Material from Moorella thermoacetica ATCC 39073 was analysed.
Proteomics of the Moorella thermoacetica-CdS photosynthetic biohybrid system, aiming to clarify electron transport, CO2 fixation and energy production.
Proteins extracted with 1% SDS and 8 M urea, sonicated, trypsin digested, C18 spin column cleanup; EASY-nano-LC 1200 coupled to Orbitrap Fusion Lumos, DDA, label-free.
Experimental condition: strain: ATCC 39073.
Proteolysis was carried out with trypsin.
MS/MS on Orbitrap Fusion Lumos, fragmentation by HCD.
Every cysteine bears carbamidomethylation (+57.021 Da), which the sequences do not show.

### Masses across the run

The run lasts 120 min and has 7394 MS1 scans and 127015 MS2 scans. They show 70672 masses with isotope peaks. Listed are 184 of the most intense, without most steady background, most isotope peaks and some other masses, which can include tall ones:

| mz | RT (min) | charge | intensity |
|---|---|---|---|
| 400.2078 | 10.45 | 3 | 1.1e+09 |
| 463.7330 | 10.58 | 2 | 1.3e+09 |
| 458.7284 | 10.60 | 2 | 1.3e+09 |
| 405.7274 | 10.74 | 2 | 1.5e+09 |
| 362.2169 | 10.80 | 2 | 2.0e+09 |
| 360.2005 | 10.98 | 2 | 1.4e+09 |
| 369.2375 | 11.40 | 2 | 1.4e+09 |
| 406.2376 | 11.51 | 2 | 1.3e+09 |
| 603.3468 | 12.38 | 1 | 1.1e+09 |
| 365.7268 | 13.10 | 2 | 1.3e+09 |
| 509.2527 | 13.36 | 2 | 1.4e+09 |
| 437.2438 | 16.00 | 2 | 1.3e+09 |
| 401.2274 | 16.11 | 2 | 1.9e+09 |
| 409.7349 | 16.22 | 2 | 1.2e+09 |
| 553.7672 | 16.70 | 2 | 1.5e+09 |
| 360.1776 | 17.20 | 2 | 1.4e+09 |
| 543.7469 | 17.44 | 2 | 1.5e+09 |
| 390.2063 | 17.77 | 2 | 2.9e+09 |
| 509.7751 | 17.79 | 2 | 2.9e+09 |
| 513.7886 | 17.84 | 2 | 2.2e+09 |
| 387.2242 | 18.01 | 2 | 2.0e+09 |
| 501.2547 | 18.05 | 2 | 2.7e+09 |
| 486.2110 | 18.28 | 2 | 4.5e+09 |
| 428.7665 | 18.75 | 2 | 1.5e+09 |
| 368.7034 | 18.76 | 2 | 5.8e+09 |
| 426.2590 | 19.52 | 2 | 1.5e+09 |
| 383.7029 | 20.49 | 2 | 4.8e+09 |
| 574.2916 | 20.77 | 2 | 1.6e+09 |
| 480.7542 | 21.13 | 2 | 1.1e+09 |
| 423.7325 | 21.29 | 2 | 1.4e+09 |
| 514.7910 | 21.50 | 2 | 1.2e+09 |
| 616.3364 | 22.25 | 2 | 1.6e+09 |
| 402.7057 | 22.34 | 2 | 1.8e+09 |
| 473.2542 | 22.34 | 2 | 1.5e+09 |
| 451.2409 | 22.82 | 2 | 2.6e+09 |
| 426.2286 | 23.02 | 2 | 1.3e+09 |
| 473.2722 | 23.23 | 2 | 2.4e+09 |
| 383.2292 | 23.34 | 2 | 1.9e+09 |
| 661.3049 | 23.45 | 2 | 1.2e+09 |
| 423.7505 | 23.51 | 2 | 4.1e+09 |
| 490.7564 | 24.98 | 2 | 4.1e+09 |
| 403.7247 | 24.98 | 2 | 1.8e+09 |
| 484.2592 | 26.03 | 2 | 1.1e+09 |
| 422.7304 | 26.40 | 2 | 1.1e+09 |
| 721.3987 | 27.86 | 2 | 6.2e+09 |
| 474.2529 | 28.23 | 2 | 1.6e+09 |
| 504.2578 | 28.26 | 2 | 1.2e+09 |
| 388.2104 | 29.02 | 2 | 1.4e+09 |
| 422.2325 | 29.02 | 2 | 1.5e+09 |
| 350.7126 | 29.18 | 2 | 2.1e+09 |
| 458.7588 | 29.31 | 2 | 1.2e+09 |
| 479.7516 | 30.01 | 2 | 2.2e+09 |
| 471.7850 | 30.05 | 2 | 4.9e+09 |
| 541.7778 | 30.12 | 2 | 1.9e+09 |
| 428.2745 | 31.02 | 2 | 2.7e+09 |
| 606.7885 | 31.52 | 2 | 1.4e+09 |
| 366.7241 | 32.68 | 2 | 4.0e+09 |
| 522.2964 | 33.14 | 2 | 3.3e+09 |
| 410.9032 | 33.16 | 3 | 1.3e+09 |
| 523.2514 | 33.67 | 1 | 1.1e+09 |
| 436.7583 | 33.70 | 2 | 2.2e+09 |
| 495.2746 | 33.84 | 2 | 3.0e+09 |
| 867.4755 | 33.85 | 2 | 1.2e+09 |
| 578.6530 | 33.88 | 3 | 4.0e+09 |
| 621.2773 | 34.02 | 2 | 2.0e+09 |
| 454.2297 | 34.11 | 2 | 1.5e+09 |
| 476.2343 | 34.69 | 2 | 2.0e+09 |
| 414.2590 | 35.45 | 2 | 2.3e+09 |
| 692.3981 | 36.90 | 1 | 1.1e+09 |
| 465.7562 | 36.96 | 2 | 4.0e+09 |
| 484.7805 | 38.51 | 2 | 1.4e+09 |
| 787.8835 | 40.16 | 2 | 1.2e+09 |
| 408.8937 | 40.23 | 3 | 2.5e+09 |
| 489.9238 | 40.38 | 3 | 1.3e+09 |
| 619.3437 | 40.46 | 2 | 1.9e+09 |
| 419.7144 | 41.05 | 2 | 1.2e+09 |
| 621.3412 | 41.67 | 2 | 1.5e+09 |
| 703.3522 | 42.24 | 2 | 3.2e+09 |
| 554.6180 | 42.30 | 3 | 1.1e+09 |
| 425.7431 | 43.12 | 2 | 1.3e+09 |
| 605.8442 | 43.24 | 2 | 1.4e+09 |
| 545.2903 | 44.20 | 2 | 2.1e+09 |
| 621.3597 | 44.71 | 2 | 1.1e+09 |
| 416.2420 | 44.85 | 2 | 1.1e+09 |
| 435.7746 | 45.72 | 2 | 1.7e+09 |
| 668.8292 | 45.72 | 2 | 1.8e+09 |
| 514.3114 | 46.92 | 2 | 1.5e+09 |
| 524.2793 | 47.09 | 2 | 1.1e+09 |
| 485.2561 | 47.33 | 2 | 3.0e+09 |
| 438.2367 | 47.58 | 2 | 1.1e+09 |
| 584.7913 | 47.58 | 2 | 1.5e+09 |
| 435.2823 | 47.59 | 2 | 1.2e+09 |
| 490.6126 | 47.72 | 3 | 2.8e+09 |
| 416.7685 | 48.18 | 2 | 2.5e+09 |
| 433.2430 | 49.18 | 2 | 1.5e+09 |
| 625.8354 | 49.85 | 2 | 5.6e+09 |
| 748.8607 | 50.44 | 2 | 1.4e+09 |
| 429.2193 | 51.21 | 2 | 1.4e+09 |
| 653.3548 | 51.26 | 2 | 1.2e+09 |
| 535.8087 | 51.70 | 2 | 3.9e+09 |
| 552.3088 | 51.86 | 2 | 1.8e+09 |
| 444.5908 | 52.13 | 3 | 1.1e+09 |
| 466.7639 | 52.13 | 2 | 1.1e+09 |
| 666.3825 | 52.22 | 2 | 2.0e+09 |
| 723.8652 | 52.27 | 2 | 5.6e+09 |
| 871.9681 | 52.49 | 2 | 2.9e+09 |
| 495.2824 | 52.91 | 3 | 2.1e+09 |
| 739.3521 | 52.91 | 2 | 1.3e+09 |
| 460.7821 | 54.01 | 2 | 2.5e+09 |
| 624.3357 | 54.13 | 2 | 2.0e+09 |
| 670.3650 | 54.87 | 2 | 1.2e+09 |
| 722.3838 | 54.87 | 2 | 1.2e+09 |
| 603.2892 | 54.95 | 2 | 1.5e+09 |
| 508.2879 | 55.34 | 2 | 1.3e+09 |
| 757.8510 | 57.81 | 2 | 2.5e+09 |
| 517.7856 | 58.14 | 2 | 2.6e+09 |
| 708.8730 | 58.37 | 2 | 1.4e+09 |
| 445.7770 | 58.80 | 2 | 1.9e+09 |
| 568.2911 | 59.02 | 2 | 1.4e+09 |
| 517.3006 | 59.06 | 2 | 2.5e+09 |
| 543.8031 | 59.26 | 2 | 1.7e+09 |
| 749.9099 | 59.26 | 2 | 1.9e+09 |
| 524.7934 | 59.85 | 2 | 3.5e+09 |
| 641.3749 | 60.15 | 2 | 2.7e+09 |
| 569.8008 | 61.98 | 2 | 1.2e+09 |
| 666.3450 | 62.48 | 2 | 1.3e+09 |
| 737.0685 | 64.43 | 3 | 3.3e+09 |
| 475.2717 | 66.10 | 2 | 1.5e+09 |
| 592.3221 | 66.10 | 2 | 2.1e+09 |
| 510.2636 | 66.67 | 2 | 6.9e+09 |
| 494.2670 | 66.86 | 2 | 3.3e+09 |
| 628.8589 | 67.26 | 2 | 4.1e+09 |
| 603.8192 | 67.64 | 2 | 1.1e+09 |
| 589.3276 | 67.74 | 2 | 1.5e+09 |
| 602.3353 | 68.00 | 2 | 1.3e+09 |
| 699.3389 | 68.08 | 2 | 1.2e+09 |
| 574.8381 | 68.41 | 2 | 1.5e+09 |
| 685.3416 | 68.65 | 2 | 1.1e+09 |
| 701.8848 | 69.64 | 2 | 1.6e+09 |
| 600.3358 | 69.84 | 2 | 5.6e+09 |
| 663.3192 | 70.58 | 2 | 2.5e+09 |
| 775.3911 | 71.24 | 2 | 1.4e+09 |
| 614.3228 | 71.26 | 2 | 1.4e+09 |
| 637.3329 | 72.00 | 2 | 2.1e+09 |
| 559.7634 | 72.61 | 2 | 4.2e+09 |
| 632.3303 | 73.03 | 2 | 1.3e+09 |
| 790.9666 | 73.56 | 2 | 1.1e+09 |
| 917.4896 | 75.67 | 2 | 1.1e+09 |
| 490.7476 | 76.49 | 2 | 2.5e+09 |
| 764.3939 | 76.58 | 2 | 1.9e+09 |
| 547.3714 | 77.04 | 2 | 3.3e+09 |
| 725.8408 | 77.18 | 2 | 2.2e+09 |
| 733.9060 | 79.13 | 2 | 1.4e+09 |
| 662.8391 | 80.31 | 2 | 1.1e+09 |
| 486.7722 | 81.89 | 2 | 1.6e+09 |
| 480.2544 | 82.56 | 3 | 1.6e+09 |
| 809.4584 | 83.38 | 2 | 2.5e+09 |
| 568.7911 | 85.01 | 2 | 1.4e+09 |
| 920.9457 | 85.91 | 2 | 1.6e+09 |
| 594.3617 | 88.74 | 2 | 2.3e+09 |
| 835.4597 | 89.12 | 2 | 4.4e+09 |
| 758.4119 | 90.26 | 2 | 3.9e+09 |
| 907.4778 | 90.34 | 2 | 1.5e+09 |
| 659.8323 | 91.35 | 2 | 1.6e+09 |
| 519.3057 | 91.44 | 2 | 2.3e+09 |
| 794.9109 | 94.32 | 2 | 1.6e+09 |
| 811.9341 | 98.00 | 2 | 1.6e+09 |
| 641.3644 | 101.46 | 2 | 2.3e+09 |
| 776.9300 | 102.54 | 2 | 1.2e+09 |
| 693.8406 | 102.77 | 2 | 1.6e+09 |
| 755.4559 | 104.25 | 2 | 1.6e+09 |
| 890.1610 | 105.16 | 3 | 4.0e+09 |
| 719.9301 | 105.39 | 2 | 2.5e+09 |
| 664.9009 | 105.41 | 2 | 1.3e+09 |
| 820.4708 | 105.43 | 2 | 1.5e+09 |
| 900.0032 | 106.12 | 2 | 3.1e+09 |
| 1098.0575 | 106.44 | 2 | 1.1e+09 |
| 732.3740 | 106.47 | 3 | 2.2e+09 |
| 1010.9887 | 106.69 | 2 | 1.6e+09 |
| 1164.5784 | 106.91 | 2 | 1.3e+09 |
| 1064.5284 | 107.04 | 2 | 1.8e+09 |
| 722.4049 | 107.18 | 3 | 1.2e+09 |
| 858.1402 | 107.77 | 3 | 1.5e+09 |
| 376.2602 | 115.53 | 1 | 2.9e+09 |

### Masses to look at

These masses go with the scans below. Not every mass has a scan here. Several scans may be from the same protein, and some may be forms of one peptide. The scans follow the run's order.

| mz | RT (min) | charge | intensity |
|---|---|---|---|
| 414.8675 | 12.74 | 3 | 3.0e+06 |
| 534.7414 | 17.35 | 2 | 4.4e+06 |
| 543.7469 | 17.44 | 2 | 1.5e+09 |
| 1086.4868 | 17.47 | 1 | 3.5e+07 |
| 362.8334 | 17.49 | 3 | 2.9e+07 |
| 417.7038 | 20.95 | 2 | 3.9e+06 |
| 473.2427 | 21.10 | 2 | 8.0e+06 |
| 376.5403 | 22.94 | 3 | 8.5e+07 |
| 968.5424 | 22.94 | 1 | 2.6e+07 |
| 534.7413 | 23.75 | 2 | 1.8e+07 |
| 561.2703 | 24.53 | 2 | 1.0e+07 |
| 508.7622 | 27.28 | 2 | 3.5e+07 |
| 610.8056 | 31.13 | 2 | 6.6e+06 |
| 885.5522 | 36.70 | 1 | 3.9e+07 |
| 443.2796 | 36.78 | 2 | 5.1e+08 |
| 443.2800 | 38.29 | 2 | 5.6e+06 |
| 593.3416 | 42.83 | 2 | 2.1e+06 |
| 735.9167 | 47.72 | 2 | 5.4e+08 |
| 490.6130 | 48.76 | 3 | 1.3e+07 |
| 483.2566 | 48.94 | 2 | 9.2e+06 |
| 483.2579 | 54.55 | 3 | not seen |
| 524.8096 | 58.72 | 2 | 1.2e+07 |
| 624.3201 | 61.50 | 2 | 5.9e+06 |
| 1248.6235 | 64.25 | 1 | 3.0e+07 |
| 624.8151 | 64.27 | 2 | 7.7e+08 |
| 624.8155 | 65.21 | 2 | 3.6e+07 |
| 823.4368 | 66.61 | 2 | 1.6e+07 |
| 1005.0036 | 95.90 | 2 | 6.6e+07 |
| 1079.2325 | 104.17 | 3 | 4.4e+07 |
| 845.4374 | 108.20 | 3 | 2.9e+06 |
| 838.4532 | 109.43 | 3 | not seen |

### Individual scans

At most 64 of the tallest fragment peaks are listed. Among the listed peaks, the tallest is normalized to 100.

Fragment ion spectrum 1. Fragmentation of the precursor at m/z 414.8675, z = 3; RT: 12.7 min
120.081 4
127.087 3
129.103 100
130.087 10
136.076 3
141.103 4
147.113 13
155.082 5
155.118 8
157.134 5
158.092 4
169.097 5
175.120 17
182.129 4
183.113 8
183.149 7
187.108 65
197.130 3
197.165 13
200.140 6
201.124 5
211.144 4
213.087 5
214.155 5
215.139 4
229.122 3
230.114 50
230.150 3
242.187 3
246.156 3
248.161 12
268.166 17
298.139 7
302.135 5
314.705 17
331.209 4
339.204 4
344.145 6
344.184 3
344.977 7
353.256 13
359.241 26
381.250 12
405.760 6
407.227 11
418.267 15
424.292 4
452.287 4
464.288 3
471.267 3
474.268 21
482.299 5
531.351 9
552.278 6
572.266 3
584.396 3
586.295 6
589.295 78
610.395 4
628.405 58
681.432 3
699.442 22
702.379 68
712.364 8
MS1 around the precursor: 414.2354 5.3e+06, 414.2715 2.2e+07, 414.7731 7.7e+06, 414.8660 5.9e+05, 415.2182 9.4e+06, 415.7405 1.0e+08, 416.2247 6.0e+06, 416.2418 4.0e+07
Peptide: no peptide assigned

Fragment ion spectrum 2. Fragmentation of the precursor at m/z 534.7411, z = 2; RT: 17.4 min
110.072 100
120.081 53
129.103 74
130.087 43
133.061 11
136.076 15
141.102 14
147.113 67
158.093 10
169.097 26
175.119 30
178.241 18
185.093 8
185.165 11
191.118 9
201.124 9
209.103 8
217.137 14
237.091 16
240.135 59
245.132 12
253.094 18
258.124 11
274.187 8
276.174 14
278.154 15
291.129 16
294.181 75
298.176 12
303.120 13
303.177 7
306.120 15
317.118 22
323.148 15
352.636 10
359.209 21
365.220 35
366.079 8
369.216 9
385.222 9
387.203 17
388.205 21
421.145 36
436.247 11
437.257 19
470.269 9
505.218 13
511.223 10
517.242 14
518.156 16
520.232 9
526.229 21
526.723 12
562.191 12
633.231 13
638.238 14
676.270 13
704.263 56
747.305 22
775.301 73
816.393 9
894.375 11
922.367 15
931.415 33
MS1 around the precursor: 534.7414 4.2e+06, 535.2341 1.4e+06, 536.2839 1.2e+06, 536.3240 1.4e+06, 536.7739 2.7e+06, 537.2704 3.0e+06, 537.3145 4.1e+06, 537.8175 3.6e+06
Peptide: HDAD[Dehydrated]DPAAFK (75%) / HDADD[Dehydrated]PAAFK (10%) / something unlisted (15%)
The peaks do not settle the modification site.
Fragment ions, assuming the first: 147.113 y(1) +K, 294.181 y(2) +F, 365.220 y(3) +A, 436.247 y(4) +A, 816.393 y(8), 931.415 y(9) +D, 253.094 b(2) +HD, 421.145 b(4) +AD[Dehydrated], 633.231 b(6) +DP, 317.118 b(6)^2, 704.263 b(7) +A, 352.636 b(7)^2, 775.301 b(8) +A, 922.367 b(9) +F, 129.103 y(1)-H2O, 130.087 y(1)-NH3, 306.120 b(3)-H2O, 518.156 b(5)-H2O, 676.270 a(7), 747.305 a(8), 894.375 a(9), 526.229 p-NH3^2, 141.102 internal PA-CO, 169.097 internal PA, 240.135 internal PAA, 387.203 internal PAAF, 110.072 immonium H, 120.081 immonium F

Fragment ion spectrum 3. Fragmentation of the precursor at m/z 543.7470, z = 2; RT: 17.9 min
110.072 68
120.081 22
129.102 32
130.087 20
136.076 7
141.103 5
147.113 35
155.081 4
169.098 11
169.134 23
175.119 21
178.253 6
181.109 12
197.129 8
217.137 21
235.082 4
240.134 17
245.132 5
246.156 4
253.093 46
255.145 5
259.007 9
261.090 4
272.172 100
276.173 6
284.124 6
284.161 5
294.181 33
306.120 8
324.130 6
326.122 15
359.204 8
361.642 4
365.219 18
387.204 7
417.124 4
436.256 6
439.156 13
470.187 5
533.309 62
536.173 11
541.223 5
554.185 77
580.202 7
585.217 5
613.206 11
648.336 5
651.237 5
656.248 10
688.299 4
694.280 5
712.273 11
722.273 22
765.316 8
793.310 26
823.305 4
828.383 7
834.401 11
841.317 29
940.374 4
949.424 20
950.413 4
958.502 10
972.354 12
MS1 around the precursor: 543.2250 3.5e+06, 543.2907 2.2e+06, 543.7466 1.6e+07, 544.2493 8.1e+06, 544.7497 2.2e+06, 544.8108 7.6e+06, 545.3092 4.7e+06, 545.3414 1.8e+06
Peptide: HDADDPAAFK (99%)
Fragment ions: 147.113 y(1) +K, 294.181 y(2) +F, 365.219 y(3) +A, 436.256 y(4) +A, 533.309 y(5) +P, 648.336 y(6) +D, 834.401 y(8) +AD, 949.424 y(9) +D, 253.093 b(2) +HD, 324.130 b(3) +A, 439.156 b(4) +D, 554.185 b(5) +D, 651.237 b(6) +P, 326.122 b(6)^2, 722.273 b(7) +A, 361.642 b(7)^2, 793.310 b(8) +A, 940.374 b(9) +F, 129.102 y(1)-H2O, 130.087 y(1)-NH3, 276.173 y(2)-H2O, 235.082 b(2)-H2O, 306.120 b(3)-H2O, 536.173 b(5)-H2O, 694.280 a(7), 765.316 a(8), 141.103 internal PA-CO, 169.098 internal PA, 240.134 internal PAA, 284.124 internal DPA, 387.204 internal PAAF, 417.124 internal DADD, 110.072 immonium H, 120.081 immonium F

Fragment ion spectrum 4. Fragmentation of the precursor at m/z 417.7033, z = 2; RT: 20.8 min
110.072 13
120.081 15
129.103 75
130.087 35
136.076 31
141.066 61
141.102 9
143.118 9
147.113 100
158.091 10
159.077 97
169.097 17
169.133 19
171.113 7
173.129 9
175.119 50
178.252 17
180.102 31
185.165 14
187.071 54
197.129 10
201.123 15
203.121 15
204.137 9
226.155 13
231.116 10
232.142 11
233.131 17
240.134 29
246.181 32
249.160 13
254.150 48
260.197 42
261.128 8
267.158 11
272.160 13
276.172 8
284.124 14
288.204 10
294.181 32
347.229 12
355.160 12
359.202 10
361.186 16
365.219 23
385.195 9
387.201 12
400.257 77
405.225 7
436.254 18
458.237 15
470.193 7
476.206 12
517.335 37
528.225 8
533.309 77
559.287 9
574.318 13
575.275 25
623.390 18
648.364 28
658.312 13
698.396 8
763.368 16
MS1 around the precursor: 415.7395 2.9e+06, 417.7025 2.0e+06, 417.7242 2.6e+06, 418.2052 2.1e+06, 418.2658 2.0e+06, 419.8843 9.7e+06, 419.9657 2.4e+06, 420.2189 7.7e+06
Against scan 3, the neutral mass is about 252.09 Da lighter. Shared peaks include scan 3's y(1), y(2), y(3), y(4) and y(5). Moved by the same mass: scan 3's b(4) to 187.071 (b(2) here), b(7) to 470.193 (b(5) here).
Peptide: ADDPAAFK (99%)
Fragment ions: 147.113 y(1) +K, 294.181 y(2) +F, 365.219 y(3) +A, 436.254 y(4) +A, 533.309 y(5) +P, 267.158 y(5)^2, 763.368 y(7) +DD, 187.071 b(2) +AD, 470.193 b(5) +DPA, 129.103 y(1)-H2O, 130.087 y(1)-NH3, 276.172 y(2)-H2O, 159.077 a(2), 240.134 internal PAA, 284.124 internal DPA, 355.160 internal DPAA, 387.201 internal PAAF, 120.081 immonium F

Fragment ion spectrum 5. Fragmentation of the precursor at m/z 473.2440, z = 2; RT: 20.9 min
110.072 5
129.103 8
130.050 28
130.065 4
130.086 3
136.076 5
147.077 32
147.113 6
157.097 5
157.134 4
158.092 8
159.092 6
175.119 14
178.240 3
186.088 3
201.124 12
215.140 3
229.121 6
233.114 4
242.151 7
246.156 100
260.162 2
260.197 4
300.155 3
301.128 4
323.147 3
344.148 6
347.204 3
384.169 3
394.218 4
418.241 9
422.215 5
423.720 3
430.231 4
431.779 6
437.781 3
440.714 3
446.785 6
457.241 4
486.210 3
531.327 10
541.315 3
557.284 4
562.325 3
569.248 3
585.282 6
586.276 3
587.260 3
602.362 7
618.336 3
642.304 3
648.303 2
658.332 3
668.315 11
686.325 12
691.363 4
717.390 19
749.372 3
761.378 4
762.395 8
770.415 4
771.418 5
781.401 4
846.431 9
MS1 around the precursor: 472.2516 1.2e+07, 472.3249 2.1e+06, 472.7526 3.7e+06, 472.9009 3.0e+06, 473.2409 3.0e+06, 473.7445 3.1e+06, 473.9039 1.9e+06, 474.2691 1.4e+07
Peptide: VGQHYTIQ (98%)
Fragment ions: 147.077 y(1) +Q, 260.162 y(2) +I, 157.097 b(2) +VG, 422.215 b(4) +QH, 585.282 b(5) +Y, 686.325 b(6) +T, 130.050 y(1)-NH3, 242.151 y(2)-H2O, 668.315 b(6)-H2O, 781.401 b(7)-H2O, 129.103 a(2), 394.218 a(4), 557.284 a(5), 658.332 a(6), 323.147 internal GQH, 486.210 internal GQHY, 110.072 immonium H, 136.076 immonium Y

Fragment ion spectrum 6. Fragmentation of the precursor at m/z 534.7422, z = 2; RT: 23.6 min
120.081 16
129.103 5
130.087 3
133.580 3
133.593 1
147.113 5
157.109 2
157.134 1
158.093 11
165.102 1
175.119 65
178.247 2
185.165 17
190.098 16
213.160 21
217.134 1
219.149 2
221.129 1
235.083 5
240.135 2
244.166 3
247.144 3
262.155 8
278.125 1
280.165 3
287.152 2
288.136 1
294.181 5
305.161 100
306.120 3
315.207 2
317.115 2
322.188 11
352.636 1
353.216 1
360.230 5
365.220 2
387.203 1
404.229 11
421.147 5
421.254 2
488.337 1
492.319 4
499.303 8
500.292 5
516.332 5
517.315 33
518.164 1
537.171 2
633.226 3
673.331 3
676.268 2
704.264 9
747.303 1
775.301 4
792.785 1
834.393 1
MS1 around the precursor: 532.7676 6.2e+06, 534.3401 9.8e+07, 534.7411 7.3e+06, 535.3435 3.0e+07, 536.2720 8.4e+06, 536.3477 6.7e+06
Compared with scan 3, this peptide measures about 18.01 Da lighter. Shared peaks include scan 3's y(1), y(2), y(3) and y(8). Moved by the same mass, divided by the ion's charge: that scan's b(2) to 235.083, b(3) to 306.120, b(4) to 421.147, b(6) to 633.226, b(6)^2 to 317.115.
Peptide: HD[Dehydrated]ADDPAAFK (70%) / something unlisted (30%)
Fragment ions: 147.113 y(1) +K, 294.181 y(2) +F, 365.220 y(3) +A, 834.393 y(8), 235.083 b(2) +HD[Dehydrated], 306.120 b(3) +A, 421.147 b(4) +D, 633.226 b(6) +DP, 317.115 b(6)^2, 704.264 b(7) +A, 352.636 b(7)^2, 775.301 b(8) +A, 129.103 y(1)-H2O, 130.087 y(1)-NH3, 518.164 b(5)-H2O, 278.125 a(3), 676.268 a(7), 747.303 a(8), 120.081 immonium F

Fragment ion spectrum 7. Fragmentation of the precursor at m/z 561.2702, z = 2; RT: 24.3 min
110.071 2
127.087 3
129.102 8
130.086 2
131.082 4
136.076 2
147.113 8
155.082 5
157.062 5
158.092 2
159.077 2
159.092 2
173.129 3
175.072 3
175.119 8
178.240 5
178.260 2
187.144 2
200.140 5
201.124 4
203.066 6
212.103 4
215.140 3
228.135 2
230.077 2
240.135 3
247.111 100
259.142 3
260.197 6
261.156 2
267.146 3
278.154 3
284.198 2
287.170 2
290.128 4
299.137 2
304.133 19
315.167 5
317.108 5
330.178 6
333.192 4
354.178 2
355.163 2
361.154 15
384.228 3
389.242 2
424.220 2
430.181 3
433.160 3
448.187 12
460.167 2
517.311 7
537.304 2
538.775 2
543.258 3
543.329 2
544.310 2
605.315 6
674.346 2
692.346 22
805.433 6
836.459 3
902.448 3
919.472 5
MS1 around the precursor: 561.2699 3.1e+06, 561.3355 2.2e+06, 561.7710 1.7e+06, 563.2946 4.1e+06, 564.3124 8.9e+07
Peptide: SDNLSSEELK (99%)
Fragment ions: 147.113 y(1) +K, 260.197 y(2) +L, 389.242 y(3) +E, 605.315 y(5) +SE, 692.346 y(6) +S, 805.433 y(7) +L, 919.472 y(8) +N, 203.066 b(2) +SD, 317.108 b(3) +N, 129.102 y(1)-H2O, 130.086 y(1)-NH3, 902.448 y(8)-NH3, 175.072 a(2), 315.167 internal NLS, 433.160 internal SSEE

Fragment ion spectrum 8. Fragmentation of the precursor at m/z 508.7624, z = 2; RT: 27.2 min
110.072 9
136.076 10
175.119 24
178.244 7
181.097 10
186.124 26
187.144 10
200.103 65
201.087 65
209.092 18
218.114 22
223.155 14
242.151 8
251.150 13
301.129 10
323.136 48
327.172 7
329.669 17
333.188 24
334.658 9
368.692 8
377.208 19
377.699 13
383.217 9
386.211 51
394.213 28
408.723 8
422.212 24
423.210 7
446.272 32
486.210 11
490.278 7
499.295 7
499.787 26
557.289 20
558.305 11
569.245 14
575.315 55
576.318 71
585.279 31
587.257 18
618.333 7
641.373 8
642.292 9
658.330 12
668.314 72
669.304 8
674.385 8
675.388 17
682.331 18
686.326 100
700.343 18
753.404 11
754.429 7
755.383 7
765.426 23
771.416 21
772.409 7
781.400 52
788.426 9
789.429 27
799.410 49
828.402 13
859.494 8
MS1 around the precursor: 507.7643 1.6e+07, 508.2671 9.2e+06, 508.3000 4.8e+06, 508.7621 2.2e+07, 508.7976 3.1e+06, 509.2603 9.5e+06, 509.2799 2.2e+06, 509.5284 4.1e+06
Compared with scan 5, the neutral mass is about 71.04 Da heavier. Recurring here: that scan's b(4), b(5) and b(6). Moved by the same mass: scan 5's y(1) to 218.114 (y(2) here).
Peptide: VGQHYTIQA (98%)
Fragment ions: 218.114 y(2) +QA, 422.212 b(4), 585.279 b(5) +Y, 686.326 b(6) +T, 799.410 b(7) +I, 200.103 y(2)-H2O, 201.087 y(2)-NH3, 668.314 b(6)-H2O, 669.304 b(6)-NH3, 334.658 b(6)-H2O^2, 781.400 b(7)-H2O, 658.330 a(6), 771.416 a(7), 486.210 internal GQHY, 110.072 immonium H, 136.076 immonium Y

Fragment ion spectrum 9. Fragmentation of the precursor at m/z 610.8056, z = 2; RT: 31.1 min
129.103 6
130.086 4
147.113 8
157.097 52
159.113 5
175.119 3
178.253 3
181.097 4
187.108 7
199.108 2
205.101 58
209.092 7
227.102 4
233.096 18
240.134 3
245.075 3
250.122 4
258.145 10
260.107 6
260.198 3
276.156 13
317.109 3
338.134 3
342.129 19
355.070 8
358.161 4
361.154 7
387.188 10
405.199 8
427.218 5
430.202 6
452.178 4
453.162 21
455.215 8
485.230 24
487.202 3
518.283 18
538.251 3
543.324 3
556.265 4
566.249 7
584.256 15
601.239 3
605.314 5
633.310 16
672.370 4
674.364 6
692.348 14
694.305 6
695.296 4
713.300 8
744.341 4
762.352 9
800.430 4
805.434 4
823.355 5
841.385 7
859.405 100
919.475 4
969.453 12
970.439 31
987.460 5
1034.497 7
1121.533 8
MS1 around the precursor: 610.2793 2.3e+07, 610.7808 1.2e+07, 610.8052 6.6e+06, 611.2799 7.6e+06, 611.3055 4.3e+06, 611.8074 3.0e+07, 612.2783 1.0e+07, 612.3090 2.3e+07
Relative to scan 7, the neutral mass is about 99.07 Da heavier. Shared peaks include scan 7's y(1), y(2), y(5), y(6), y(7) and y(8).
Peptide: VSDNLSSEELK (90%)
Fragment ions: 147.113 y(1) +K, 260.198 y(2) +L, 518.283 y(4) +EE, 605.314 y(5) +S, 692.348 y(6) +S, 805.434 y(7) +L, 919.475 y(8) +N, 1034.497 y(9) +D, 1121.533 y(10) +S, 187.108 b(2) +VS, 129.103 y(1)-H2O, 130.086 y(1)-NH3, 159.113 a(2)

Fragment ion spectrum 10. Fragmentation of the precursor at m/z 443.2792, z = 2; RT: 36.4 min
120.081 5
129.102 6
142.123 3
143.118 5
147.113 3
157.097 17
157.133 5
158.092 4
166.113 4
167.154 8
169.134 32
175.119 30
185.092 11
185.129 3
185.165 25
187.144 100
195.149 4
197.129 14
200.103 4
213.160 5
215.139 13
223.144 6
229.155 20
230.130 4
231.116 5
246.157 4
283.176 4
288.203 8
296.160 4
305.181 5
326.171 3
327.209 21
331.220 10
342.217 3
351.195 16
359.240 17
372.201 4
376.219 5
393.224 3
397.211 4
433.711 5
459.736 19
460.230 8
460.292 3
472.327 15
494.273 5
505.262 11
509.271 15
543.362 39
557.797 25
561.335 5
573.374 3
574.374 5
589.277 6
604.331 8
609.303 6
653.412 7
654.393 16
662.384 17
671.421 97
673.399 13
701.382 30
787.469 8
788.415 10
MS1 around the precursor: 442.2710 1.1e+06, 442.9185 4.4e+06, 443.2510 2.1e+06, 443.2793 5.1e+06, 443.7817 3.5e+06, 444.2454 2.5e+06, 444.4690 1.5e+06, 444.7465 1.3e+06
Peptide: TIQAIAIR (99%)
Fragment ions: 175.119 y(1) +R, 288.203 y(2) +I, 359.240 y(3) +A, 472.327 y(4) +I, 543.362 y(5) +A, 671.421 y(6) +Q, 215.139 b(2) +TI, 158.092 y(1)-NH3, 342.217 y(3)-NH3, 654.393 y(6)-NH3, 197.129 b(2)-H2O, 326.171 b(3)-NH3, 397.211 b(4)-NH3, 187.144 a(2), 157.133 internal AI-CO, 185.129 internal AI, 200.103 internal QA

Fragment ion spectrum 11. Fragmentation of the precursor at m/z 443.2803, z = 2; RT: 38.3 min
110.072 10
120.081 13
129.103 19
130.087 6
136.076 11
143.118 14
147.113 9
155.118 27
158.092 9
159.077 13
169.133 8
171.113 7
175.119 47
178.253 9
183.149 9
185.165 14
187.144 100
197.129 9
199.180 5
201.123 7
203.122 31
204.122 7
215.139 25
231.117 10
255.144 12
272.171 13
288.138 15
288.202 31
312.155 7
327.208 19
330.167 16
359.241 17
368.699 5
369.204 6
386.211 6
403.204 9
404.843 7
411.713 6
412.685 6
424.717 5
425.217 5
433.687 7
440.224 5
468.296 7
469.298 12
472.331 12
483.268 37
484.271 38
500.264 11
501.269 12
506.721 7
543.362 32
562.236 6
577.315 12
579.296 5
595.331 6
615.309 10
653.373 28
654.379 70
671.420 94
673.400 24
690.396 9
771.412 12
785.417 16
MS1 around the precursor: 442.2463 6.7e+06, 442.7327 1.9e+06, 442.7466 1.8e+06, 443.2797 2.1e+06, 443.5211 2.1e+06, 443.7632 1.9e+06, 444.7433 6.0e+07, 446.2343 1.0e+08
Same precursor as scan 10, but 2 min later. Shared peaks include scan 10's b(2), y(1), y(2), y(3), y(5) and y(6).
Peptide: TIQAIAIR (99%)
Fragment ions: 175.119 y(1) +R, 288.202 y(2) +I, 359.241 y(3) +A, 543.362 y(5) +AI, 671.420 y(6) +Q, 215.139 b(2) +TI, 158.092 y(1)-NH3, 197.129 b(2)-H2O, 187.144 a(2)

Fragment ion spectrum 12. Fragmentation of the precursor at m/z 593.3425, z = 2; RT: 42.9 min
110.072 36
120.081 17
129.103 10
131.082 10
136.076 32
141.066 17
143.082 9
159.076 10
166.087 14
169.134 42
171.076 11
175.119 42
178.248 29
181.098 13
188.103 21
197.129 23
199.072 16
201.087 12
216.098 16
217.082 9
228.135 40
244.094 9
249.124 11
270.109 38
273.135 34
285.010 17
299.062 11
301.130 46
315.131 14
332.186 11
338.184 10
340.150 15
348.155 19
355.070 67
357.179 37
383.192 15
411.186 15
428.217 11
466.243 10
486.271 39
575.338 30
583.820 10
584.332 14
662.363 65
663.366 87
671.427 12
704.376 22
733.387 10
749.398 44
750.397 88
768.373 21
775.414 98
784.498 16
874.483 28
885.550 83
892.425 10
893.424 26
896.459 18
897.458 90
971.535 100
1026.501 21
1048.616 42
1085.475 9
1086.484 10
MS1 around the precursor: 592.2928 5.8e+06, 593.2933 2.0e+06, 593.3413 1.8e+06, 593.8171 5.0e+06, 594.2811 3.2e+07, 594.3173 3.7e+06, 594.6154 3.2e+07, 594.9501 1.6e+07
Peptide: HYTIQAIAIR (99%)
Fragment ions: 175.119 y(1) +R, 671.427 y(6), 784.498 y(7) +I, 885.550 y(8) +T, 1048.616 y(9) +Y, 301.130 b(2) +HY, 273.135 a(2), 584.332 p-H2O^2, 110.072 immonium H, 136.076 immonium Y

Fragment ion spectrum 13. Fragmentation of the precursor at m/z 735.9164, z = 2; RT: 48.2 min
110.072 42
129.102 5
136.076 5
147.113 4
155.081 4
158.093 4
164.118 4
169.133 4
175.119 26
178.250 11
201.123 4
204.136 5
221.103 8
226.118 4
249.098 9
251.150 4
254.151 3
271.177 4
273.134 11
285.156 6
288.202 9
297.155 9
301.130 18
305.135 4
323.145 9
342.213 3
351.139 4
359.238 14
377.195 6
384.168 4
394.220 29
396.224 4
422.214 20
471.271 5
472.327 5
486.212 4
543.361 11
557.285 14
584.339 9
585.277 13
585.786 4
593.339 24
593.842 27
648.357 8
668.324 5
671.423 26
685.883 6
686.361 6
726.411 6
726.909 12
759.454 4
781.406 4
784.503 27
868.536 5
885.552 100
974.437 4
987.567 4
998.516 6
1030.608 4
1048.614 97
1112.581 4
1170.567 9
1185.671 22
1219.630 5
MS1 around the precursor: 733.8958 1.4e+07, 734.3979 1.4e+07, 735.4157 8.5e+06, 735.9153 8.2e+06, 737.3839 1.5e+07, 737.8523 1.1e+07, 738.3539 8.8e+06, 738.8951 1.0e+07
Peptide: VGQHYTIQAIAIR via the M+1 peak (99%)
Fragment ions: 175.119 y(1) +R, 288.202 y(2) +I, 359.238 y(3) +A, 472.327 y(4) +I, 543.361 y(5) +A, 671.423 y(6) +Q, 784.503 y(7) +I, 885.552 y(8) +T, 1048.614 y(9) +Y, 1185.671 y(10) +H, 593.339 y(10)^2, 685.883 y(12)^2 +GQ, 285.156 b(3) +VGQ, 422.214 b(4) +H, 585.277 b(5) +Y, 998.516 b(9), 648.357 b(12)^2 +IAI, 158.093 y(1)-NH3, 271.177 y(2)-NH3, 342.213 y(3)-NH3, 1030.608 y(9)-H2O, 584.339 y(10)-H2O^2, 781.406 b(7)-H2O, 129.102 a(2), 394.220 a(4), 557.285 a(5), 726.411 p-H2O^2, 726.909 p-NH3^2, 273.134 internal HY-CO, 301.130 internal HY, 323.145 internal GQH, 486.212 internal GQHY, 110.072 immonium H, 136.076 immonium Y, 593.842 y(10)^2 13C

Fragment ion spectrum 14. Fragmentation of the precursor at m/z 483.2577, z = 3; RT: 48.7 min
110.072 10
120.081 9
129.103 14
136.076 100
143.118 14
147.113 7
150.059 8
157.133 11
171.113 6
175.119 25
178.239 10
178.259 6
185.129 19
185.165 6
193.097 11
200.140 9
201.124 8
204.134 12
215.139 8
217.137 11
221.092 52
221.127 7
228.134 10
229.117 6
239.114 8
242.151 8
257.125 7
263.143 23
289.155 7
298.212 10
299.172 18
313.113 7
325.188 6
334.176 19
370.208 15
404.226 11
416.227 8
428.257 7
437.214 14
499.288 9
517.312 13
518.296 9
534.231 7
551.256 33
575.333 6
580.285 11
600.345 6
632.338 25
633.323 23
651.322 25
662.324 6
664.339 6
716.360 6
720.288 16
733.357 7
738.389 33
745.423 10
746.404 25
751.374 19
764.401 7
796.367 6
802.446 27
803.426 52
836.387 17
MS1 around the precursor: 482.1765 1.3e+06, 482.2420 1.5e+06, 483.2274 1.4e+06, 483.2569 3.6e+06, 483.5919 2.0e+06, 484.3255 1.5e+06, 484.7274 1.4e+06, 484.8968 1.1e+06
Peptide: AKVEAIN[Deamidated]GLNFDR (85%) / something unlisted (15%)
Fragment ions: 175.119 y(1) +R, 437.214 y(3) +FD, 551.256 y(4) +N, 664.339 y(5) +L, 836.387 y(7) +N[Deamidated]G, 200.140 b(2) +AK, 428.257 b(4) +VE, 499.288 b(5) +A, 534.231 y(4)-NH3, 120.081 immonium F

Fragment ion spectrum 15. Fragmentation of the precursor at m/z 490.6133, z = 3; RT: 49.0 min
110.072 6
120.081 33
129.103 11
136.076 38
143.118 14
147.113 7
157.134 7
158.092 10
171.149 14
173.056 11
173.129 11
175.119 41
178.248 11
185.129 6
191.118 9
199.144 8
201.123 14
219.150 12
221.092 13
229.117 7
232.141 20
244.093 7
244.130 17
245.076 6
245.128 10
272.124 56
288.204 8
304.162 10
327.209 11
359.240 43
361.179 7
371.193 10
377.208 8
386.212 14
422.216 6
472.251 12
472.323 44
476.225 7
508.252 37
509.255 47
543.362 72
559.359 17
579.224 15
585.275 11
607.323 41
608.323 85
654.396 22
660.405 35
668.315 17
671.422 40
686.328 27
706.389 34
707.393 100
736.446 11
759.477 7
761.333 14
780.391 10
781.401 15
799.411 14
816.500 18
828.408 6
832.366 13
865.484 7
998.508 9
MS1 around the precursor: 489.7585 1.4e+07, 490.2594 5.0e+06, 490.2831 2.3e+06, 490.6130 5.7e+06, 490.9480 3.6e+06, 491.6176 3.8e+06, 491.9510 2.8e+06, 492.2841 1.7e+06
Compared with scan 12, this peptide measures about 284.15 Da heavier. Recurring here: scan 12's y(1) and y(6). Moved by the same mass: scan 12's b(2) to 585.275 (b(5) here).
Peptide: VGQHYTIQAIAIR (99%)
Fragment ions: 175.119 y(1) +R, 288.204 y(2) +I, 359.240 y(3) +A, 472.323 y(4) +I, 543.362 y(5) +A, 671.422 y(6) +Q, 422.216 b(4), 585.275 b(5) +Y, 686.328 b(6) +T, 799.411 b(7) +I, 998.508 b(9) +QA, 158.092 y(1)-NH3, 654.396 y(6)-NH3, 668.315 b(6)-H2O, 781.401 b(7)-H2O, 129.103 a(2), 110.072 immonium H, 136.076 immonium Y
Probably mixed in: DGVVVFEGR [z=2] - 173.056 b(2), 232.141 y(2), 272.124 b(3), 371.193 b(4), 508.252 y(4), 607.323 y(5), 706.389 y(6)

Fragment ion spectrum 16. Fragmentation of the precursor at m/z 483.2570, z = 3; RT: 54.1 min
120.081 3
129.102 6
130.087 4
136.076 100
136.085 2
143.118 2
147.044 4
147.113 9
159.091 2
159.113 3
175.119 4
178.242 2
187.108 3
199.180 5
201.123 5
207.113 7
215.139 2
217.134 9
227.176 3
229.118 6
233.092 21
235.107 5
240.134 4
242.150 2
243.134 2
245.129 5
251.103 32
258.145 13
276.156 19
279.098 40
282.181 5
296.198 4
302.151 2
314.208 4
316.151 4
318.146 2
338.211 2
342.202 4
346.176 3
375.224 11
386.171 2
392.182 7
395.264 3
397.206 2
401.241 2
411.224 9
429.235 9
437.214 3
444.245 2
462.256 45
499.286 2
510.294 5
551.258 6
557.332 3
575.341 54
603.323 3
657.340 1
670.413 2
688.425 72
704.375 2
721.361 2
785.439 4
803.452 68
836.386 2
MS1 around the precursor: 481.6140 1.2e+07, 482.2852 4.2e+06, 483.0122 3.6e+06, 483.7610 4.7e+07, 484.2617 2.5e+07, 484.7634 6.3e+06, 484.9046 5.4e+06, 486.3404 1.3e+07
Peptide: AKVEAIN[Deamidated]GLNFDR (50%) / something unlisted (50%)
Fragment ions: 175.119 y(1) +R, 437.214 y(3) +FD, 551.258 y(4) +N, 721.361 y(6) +GL, 836.386 y(7) +N[Deamidated], 499.286 b(5), 282.181 b(3)-NH3, 411.224 b(4)-NH3, 120.081 immonium F

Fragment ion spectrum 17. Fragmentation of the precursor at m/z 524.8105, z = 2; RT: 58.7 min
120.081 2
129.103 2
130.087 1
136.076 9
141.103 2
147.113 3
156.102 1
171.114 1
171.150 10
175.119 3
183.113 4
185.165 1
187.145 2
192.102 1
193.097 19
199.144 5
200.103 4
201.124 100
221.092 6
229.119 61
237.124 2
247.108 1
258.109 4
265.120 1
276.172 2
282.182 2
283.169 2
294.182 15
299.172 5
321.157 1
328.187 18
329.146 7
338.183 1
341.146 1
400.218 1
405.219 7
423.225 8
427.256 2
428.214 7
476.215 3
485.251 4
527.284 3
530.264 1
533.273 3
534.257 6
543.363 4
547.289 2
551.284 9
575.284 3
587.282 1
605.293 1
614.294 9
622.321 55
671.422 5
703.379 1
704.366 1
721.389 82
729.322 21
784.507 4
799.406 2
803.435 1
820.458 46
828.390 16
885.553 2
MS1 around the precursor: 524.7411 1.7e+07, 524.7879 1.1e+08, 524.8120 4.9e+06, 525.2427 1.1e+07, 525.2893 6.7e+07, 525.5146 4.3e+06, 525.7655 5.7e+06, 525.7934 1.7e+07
Relative to scan 12, this peptide measures about 137.06 Da lighter. Recurring here: that scan's y(1), y(6), y(7) and y(8).
Peptide: YTIQAIAIR (65%) / something unlisted (35%)
Fragment ions: 175.119 y(1) +R, 543.363 y(5), 671.422 y(6) +Q, 784.507 y(7) +I, 885.553 y(8) +T, 265.120 b(2) +YT, 247.108 b(2)-H2O, 237.124 a(2), 136.076 immonium Y

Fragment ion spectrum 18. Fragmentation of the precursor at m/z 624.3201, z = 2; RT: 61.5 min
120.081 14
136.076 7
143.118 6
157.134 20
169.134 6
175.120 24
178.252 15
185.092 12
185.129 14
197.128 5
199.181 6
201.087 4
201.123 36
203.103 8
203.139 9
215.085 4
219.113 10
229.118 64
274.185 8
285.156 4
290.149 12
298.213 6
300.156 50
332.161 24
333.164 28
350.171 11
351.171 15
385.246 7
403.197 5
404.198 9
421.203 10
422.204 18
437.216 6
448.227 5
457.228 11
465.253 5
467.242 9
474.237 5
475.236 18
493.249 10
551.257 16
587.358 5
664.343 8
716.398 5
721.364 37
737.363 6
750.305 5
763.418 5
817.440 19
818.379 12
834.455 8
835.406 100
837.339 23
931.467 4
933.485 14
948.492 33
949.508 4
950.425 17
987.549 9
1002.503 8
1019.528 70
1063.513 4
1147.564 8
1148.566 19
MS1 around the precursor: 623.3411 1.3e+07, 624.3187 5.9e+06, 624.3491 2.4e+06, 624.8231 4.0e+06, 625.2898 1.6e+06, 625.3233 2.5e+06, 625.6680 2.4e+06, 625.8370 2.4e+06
Relative to scan 14, the neutral mass is about 200.13 Da lighter. The peaks in common include scan 14's y(1), y(3), y(4) and y(5).
Peptide: VEAINGLNFDR (90%)
Fragment ions: 175.120 y(1) +R, 290.149 y(2) +D, 437.216 y(3) +F, 551.257 y(4) +N, 664.343 y(5) +L, 721.364 y(6) +G, 835.406 y(7) +N, 948.492 y(8) +I, 1019.528 y(9) +A, 1148.566 y(10) +E, 229.118 b(2) +VE, 300.156 b(3) +A, 818.379 y(7)-NH3, 931.467 y(8)-NH3, 1002.503 y(9)-NH3, 201.123 a(2), 157.134 internal AI-CO, 185.129 internal AI, 201.087 internal EA, 285.156 internal ING, 120.081 immonium F

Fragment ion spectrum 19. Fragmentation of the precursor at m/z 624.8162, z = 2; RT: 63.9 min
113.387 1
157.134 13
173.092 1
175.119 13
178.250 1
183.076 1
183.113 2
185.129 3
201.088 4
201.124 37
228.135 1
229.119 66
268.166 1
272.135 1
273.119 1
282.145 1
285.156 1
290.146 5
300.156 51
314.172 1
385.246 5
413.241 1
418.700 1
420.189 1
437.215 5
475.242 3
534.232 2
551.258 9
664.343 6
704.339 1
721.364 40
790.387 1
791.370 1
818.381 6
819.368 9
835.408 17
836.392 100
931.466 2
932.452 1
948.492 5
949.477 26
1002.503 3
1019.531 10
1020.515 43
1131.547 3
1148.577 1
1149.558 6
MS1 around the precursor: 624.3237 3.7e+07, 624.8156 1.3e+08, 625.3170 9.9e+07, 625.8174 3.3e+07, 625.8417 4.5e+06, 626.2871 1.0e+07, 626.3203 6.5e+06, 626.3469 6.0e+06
Relative to scan 18, this peptide measures about 0.99 Da heavier. Shared peaks include scan 18's b(2), b(3), y(1), y(2), y(3), y(4), y(5) and y(6). Shifted by that mass: that scan's y(7) to 836.392, y(8) to 949.477, y(9) to 1020.515, y(10) to 1149.558.
Peptide: VEAIN[Deamidated]GLNFDR (99%)
Fragment ions: 175.119 y(1) +R, 290.146 y(2) +D, 437.215 y(3) +F, 551.258 y(4) +N, 664.343 y(5) +L, 721.364 y(6) +G, 836.392 y(7) +N[Deamidated], 418.700 y(7)^2, 949.477 y(8) +I, 475.242 y(8)^2, 1020.515 y(9) +A, 1149.558 y(10) +E, 229.119 b(2) +VE, 300.156 b(3) +A, 413.241 b(4) +I, 272.135 y(2)-H2O, 273.119 y(2)-NH3, 420.189 y(3)-NH3, 534.232 y(4)-NH3, 704.339 y(6)-NH3, 818.381 y(7)-H2O, 819.368 y(7)-NH3, 931.466 y(8)-H2O, 932.452 y(8)-NH3, 1002.503 y(9)-H2O, 1131.547 y(10)-H2O, 282.145 b(3)-H2O, 201.124 a(2), 385.246 a(4), 157.134 internal AI-CO, 173.092 internal EA-CO, 183.076 internal EA-H2O, 185.129 internal AI, 201.088 internal EA, 228.135 internal LN, 285.156 internal GLN, 314.172 internal EAI

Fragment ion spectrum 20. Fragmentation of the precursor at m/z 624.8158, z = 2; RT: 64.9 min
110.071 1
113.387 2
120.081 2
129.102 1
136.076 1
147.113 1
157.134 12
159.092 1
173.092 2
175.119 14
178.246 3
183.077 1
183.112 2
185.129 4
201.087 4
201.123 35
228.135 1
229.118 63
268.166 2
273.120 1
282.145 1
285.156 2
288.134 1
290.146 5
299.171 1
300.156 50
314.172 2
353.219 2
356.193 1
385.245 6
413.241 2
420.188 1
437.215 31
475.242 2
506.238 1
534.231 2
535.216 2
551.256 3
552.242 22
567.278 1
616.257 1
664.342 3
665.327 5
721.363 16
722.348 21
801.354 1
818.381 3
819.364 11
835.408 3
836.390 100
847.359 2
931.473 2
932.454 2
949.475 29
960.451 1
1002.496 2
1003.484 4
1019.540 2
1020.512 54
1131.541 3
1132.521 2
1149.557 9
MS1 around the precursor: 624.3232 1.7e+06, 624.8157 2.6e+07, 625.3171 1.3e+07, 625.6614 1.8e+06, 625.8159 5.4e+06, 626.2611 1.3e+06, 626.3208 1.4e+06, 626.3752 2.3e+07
Same precursor as scan 19. A modification may sit on another residue here, which would move the fragments between the two sites. The peaks in common include that scan's y(1), y(2), y(3), y(7), y(8), y(8)^2, y(9) and y(10).
Peptide: VEAINGLN[Deamidated]FDR (95%)
Fragment ions: 175.119 y(1) +R, 290.146 y(2) +D, 437.215 y(3) +F, 552.242 y(4) +N[Deamidated], 665.327 y(5) +L, 722.348 y(6) +G, 836.390 y(7) +N, 949.475 y(8) +I, 475.242 y(8)^2, 1020.512 y(9) +A, 1149.557 y(10) +E, 229.118 b(2) +VE, 300.156 b(3) +A, 413.241 b(4) +I, 273.120 y(2)-NH3, 420.188 y(3)-NH3, 534.231 y(4)-H2O, 535.216 y(4)-NH3, 818.381 y(7)-H2O, 819.364 y(7)-NH3, 931.473 y(8)-H2O, 932.454 y(8)-NH3, 1002.496 y(9)-H2O, 1003.484 y(9)-NH3, 1131.541 y(10)-H2O, 1132.521 y(10)-NH3, 282.145 b(3)-H2O, 567.278 b(6)-NH3, 201.123 a(2), 385.245 a(4), 157.134 internal AI-CO, 173.092 internal EA-CO, 183.077 internal EA-H2O, 185.129 internal AI, 201.087 internal EA, 228.135 internal IN, 285.156 internal ING, 299.171 internal AIN, 314.172 internal EAI, 356.193 internal AING, 120.081 immonium F

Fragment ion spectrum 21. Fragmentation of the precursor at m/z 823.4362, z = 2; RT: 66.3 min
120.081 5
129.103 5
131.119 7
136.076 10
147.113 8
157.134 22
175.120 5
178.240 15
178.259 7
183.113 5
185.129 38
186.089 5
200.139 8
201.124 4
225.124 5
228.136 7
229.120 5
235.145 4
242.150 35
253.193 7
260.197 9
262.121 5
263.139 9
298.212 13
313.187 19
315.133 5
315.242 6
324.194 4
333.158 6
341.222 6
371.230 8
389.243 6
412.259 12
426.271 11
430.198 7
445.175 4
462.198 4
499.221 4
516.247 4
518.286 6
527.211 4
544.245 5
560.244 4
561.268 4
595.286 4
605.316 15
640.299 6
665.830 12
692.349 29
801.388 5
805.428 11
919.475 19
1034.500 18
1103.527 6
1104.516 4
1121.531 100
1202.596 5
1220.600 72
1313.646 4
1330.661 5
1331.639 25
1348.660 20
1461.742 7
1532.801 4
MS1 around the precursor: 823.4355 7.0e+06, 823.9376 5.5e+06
Relative to scan 9, the neutral mass is about 425.26 Da heavier. The peaks in common include scan 9's y(2), y(4), y(5), y(6), y(7), y(8), y(9) and y(10).
Peptide: IAIQVSDNLSSEELK (99%)
Fragment ions: 147.113 y(1) +K, 260.197 y(2) +L, 389.243 y(3) +E, 518.286 y(4) +E, 605.316 y(5) +S, 692.349 y(6) +S, 805.428 y(7) +L, 919.475 y(8) +N, 1034.500 y(9) +D, 1121.531 y(10) +S, 561.268 y(10)^2, 1220.600 y(11) +V, 1348.660 y(12) +Q, 1461.742 y(13) +I, 185.129 b(2) +IA, 298.212 b(3) +I, 426.271 b(4) +Q, 129.103 y(1)-H2O, 371.230 y(3)-H2O, 1103.527 y(10)-H2O, 1104.516 y(10)-NH3, 1202.596 y(11)-H2O, 1330.661 y(12)-H2O, 1331.639 y(12)-NH3, 665.830 y(12)-H2O^2, 157.134 a(2), 183.113 internal LS-H2O, 200.139 internal QV-CO, 201.124 internal LS, 228.136 internal QV, 242.150 internal IQ, 313.187 internal AIQ, 412.259 internal AIQV

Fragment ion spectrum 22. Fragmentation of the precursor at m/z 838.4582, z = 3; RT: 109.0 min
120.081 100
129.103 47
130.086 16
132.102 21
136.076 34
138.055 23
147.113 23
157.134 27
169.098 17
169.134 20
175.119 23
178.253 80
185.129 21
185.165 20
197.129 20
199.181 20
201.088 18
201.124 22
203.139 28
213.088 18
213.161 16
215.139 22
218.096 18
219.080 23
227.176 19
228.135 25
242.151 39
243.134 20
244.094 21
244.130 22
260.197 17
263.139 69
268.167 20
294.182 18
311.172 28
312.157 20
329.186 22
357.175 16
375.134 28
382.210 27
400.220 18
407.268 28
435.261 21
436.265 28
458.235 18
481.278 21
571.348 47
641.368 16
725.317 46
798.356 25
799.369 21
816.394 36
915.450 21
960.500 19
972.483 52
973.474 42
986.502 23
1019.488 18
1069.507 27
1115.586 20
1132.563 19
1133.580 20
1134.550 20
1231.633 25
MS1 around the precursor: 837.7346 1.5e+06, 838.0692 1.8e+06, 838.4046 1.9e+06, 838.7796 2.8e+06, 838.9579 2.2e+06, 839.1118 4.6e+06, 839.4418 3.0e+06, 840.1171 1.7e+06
Peptide: AAVASVAAATQLNLVLM[Oxidation]ADDPDVLK via the M+1 peak (85%) / something unlisted (15%)
Fragment ions: 147.113 y(1) +K, 260.197 y(2) +L, 571.348 y(5) +PDV, 1019.488 y(9), 1132.563 y(10) +L, 1231.633 y(11) +V, 242.151 b(3) +AAV, 400.220 b(5) +AS, 641.368 b(8) +VAA, 129.103 y(1)-H2O, 130.086 y(1)-NH3, 382.210 b(5)-H2O, 481.278 b(6)-H2O

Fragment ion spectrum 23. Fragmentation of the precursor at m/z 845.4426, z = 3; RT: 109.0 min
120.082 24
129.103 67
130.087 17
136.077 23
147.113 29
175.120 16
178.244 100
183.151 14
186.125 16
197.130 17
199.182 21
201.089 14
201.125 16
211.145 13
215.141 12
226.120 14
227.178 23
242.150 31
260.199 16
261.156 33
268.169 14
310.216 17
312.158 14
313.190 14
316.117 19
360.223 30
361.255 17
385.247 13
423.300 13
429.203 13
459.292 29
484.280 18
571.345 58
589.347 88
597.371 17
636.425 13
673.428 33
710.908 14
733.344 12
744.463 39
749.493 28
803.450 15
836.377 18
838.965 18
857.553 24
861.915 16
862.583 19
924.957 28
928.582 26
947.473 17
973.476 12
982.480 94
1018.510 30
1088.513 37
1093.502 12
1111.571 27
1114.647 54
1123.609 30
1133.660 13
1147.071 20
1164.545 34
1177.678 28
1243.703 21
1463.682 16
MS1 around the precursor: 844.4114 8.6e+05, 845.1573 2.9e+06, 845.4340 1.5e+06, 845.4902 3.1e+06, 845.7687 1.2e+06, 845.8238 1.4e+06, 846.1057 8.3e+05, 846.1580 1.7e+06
Peptide: no reliable match

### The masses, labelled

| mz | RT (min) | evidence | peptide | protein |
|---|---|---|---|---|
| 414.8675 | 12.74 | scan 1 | unknown | - |
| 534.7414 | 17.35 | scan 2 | HDAD[Dehydrated]DPAAFK (site uncertain) | acsC |
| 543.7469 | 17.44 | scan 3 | HDADDPAAFK | acsC |
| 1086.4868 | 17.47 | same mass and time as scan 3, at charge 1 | HDADDPAAFK | acsC |
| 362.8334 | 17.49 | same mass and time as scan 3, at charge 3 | HDADDPAAFK | acsC |
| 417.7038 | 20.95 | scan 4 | ADDPAAFK | acsC |
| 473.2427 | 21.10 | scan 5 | VGQHYTIQ | acsC |
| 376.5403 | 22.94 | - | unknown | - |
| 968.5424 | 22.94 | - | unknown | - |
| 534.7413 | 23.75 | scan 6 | HD[Dehydrated]ADDPAAFK (uncertain) | acsC, if the peptide is right |
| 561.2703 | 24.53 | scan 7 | SDNLSSEELK | acsC |
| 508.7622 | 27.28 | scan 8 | VGQHYTIQA | acsC |
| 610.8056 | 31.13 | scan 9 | VSDNLSSEELK | acsC |
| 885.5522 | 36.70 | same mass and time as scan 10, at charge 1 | TIQAIAIR | acsC |
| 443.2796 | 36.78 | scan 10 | TIQAIAIR | acsC |
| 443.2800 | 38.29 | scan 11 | TIQAIAIR | acsC |
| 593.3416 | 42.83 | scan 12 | HYTIQAIAIR | acsC |
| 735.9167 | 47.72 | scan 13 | VGQHYTIQAIAIR via the M+1 peak | acsC |
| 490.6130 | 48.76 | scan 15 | VGQHYTIQAIAIR | acsC |
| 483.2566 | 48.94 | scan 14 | AKVEAIN[Deamidated]GLNFDR | acsC |
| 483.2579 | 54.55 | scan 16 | AKVEAIN[Deamidated]GLNFDR (only a guess) | acsC, if the peptide is right |
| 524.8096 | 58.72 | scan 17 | YTIQAIAIR (uncertain) | acsC, if the peptide is right |
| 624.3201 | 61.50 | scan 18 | VEAINGLNFDR | acsC |
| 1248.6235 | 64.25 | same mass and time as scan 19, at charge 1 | VEAIN[Deamidated]GLNFDR | acsC |
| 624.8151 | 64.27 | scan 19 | VEAIN[Deamidated]GLNFDR | acsC |
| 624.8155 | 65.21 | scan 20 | VEAINGLN[Deamidated]FDR | acsC |
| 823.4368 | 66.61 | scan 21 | IAIQVSDNLSSEELK | acsC |
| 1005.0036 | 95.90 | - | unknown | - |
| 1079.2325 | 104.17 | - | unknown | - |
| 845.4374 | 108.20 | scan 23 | unknown | - |
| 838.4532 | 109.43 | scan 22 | AAVASVAAATQLNLVLM[Oxidation]ADDPDVLK via the M+1 peak | acsC |

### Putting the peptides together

- Scans 2, 3, 4, 5, 7, 8, 9, 10, 11, 12, 13, 14, 15, 18, 19, 20, 21 and 22: 13 peptides of Corrinoid/iron-sulfur protein large subunit (acsC, Q07340). These scans cover residues 94-169 of its 446 residues. Scans 6, 16 and 17 may belong here too.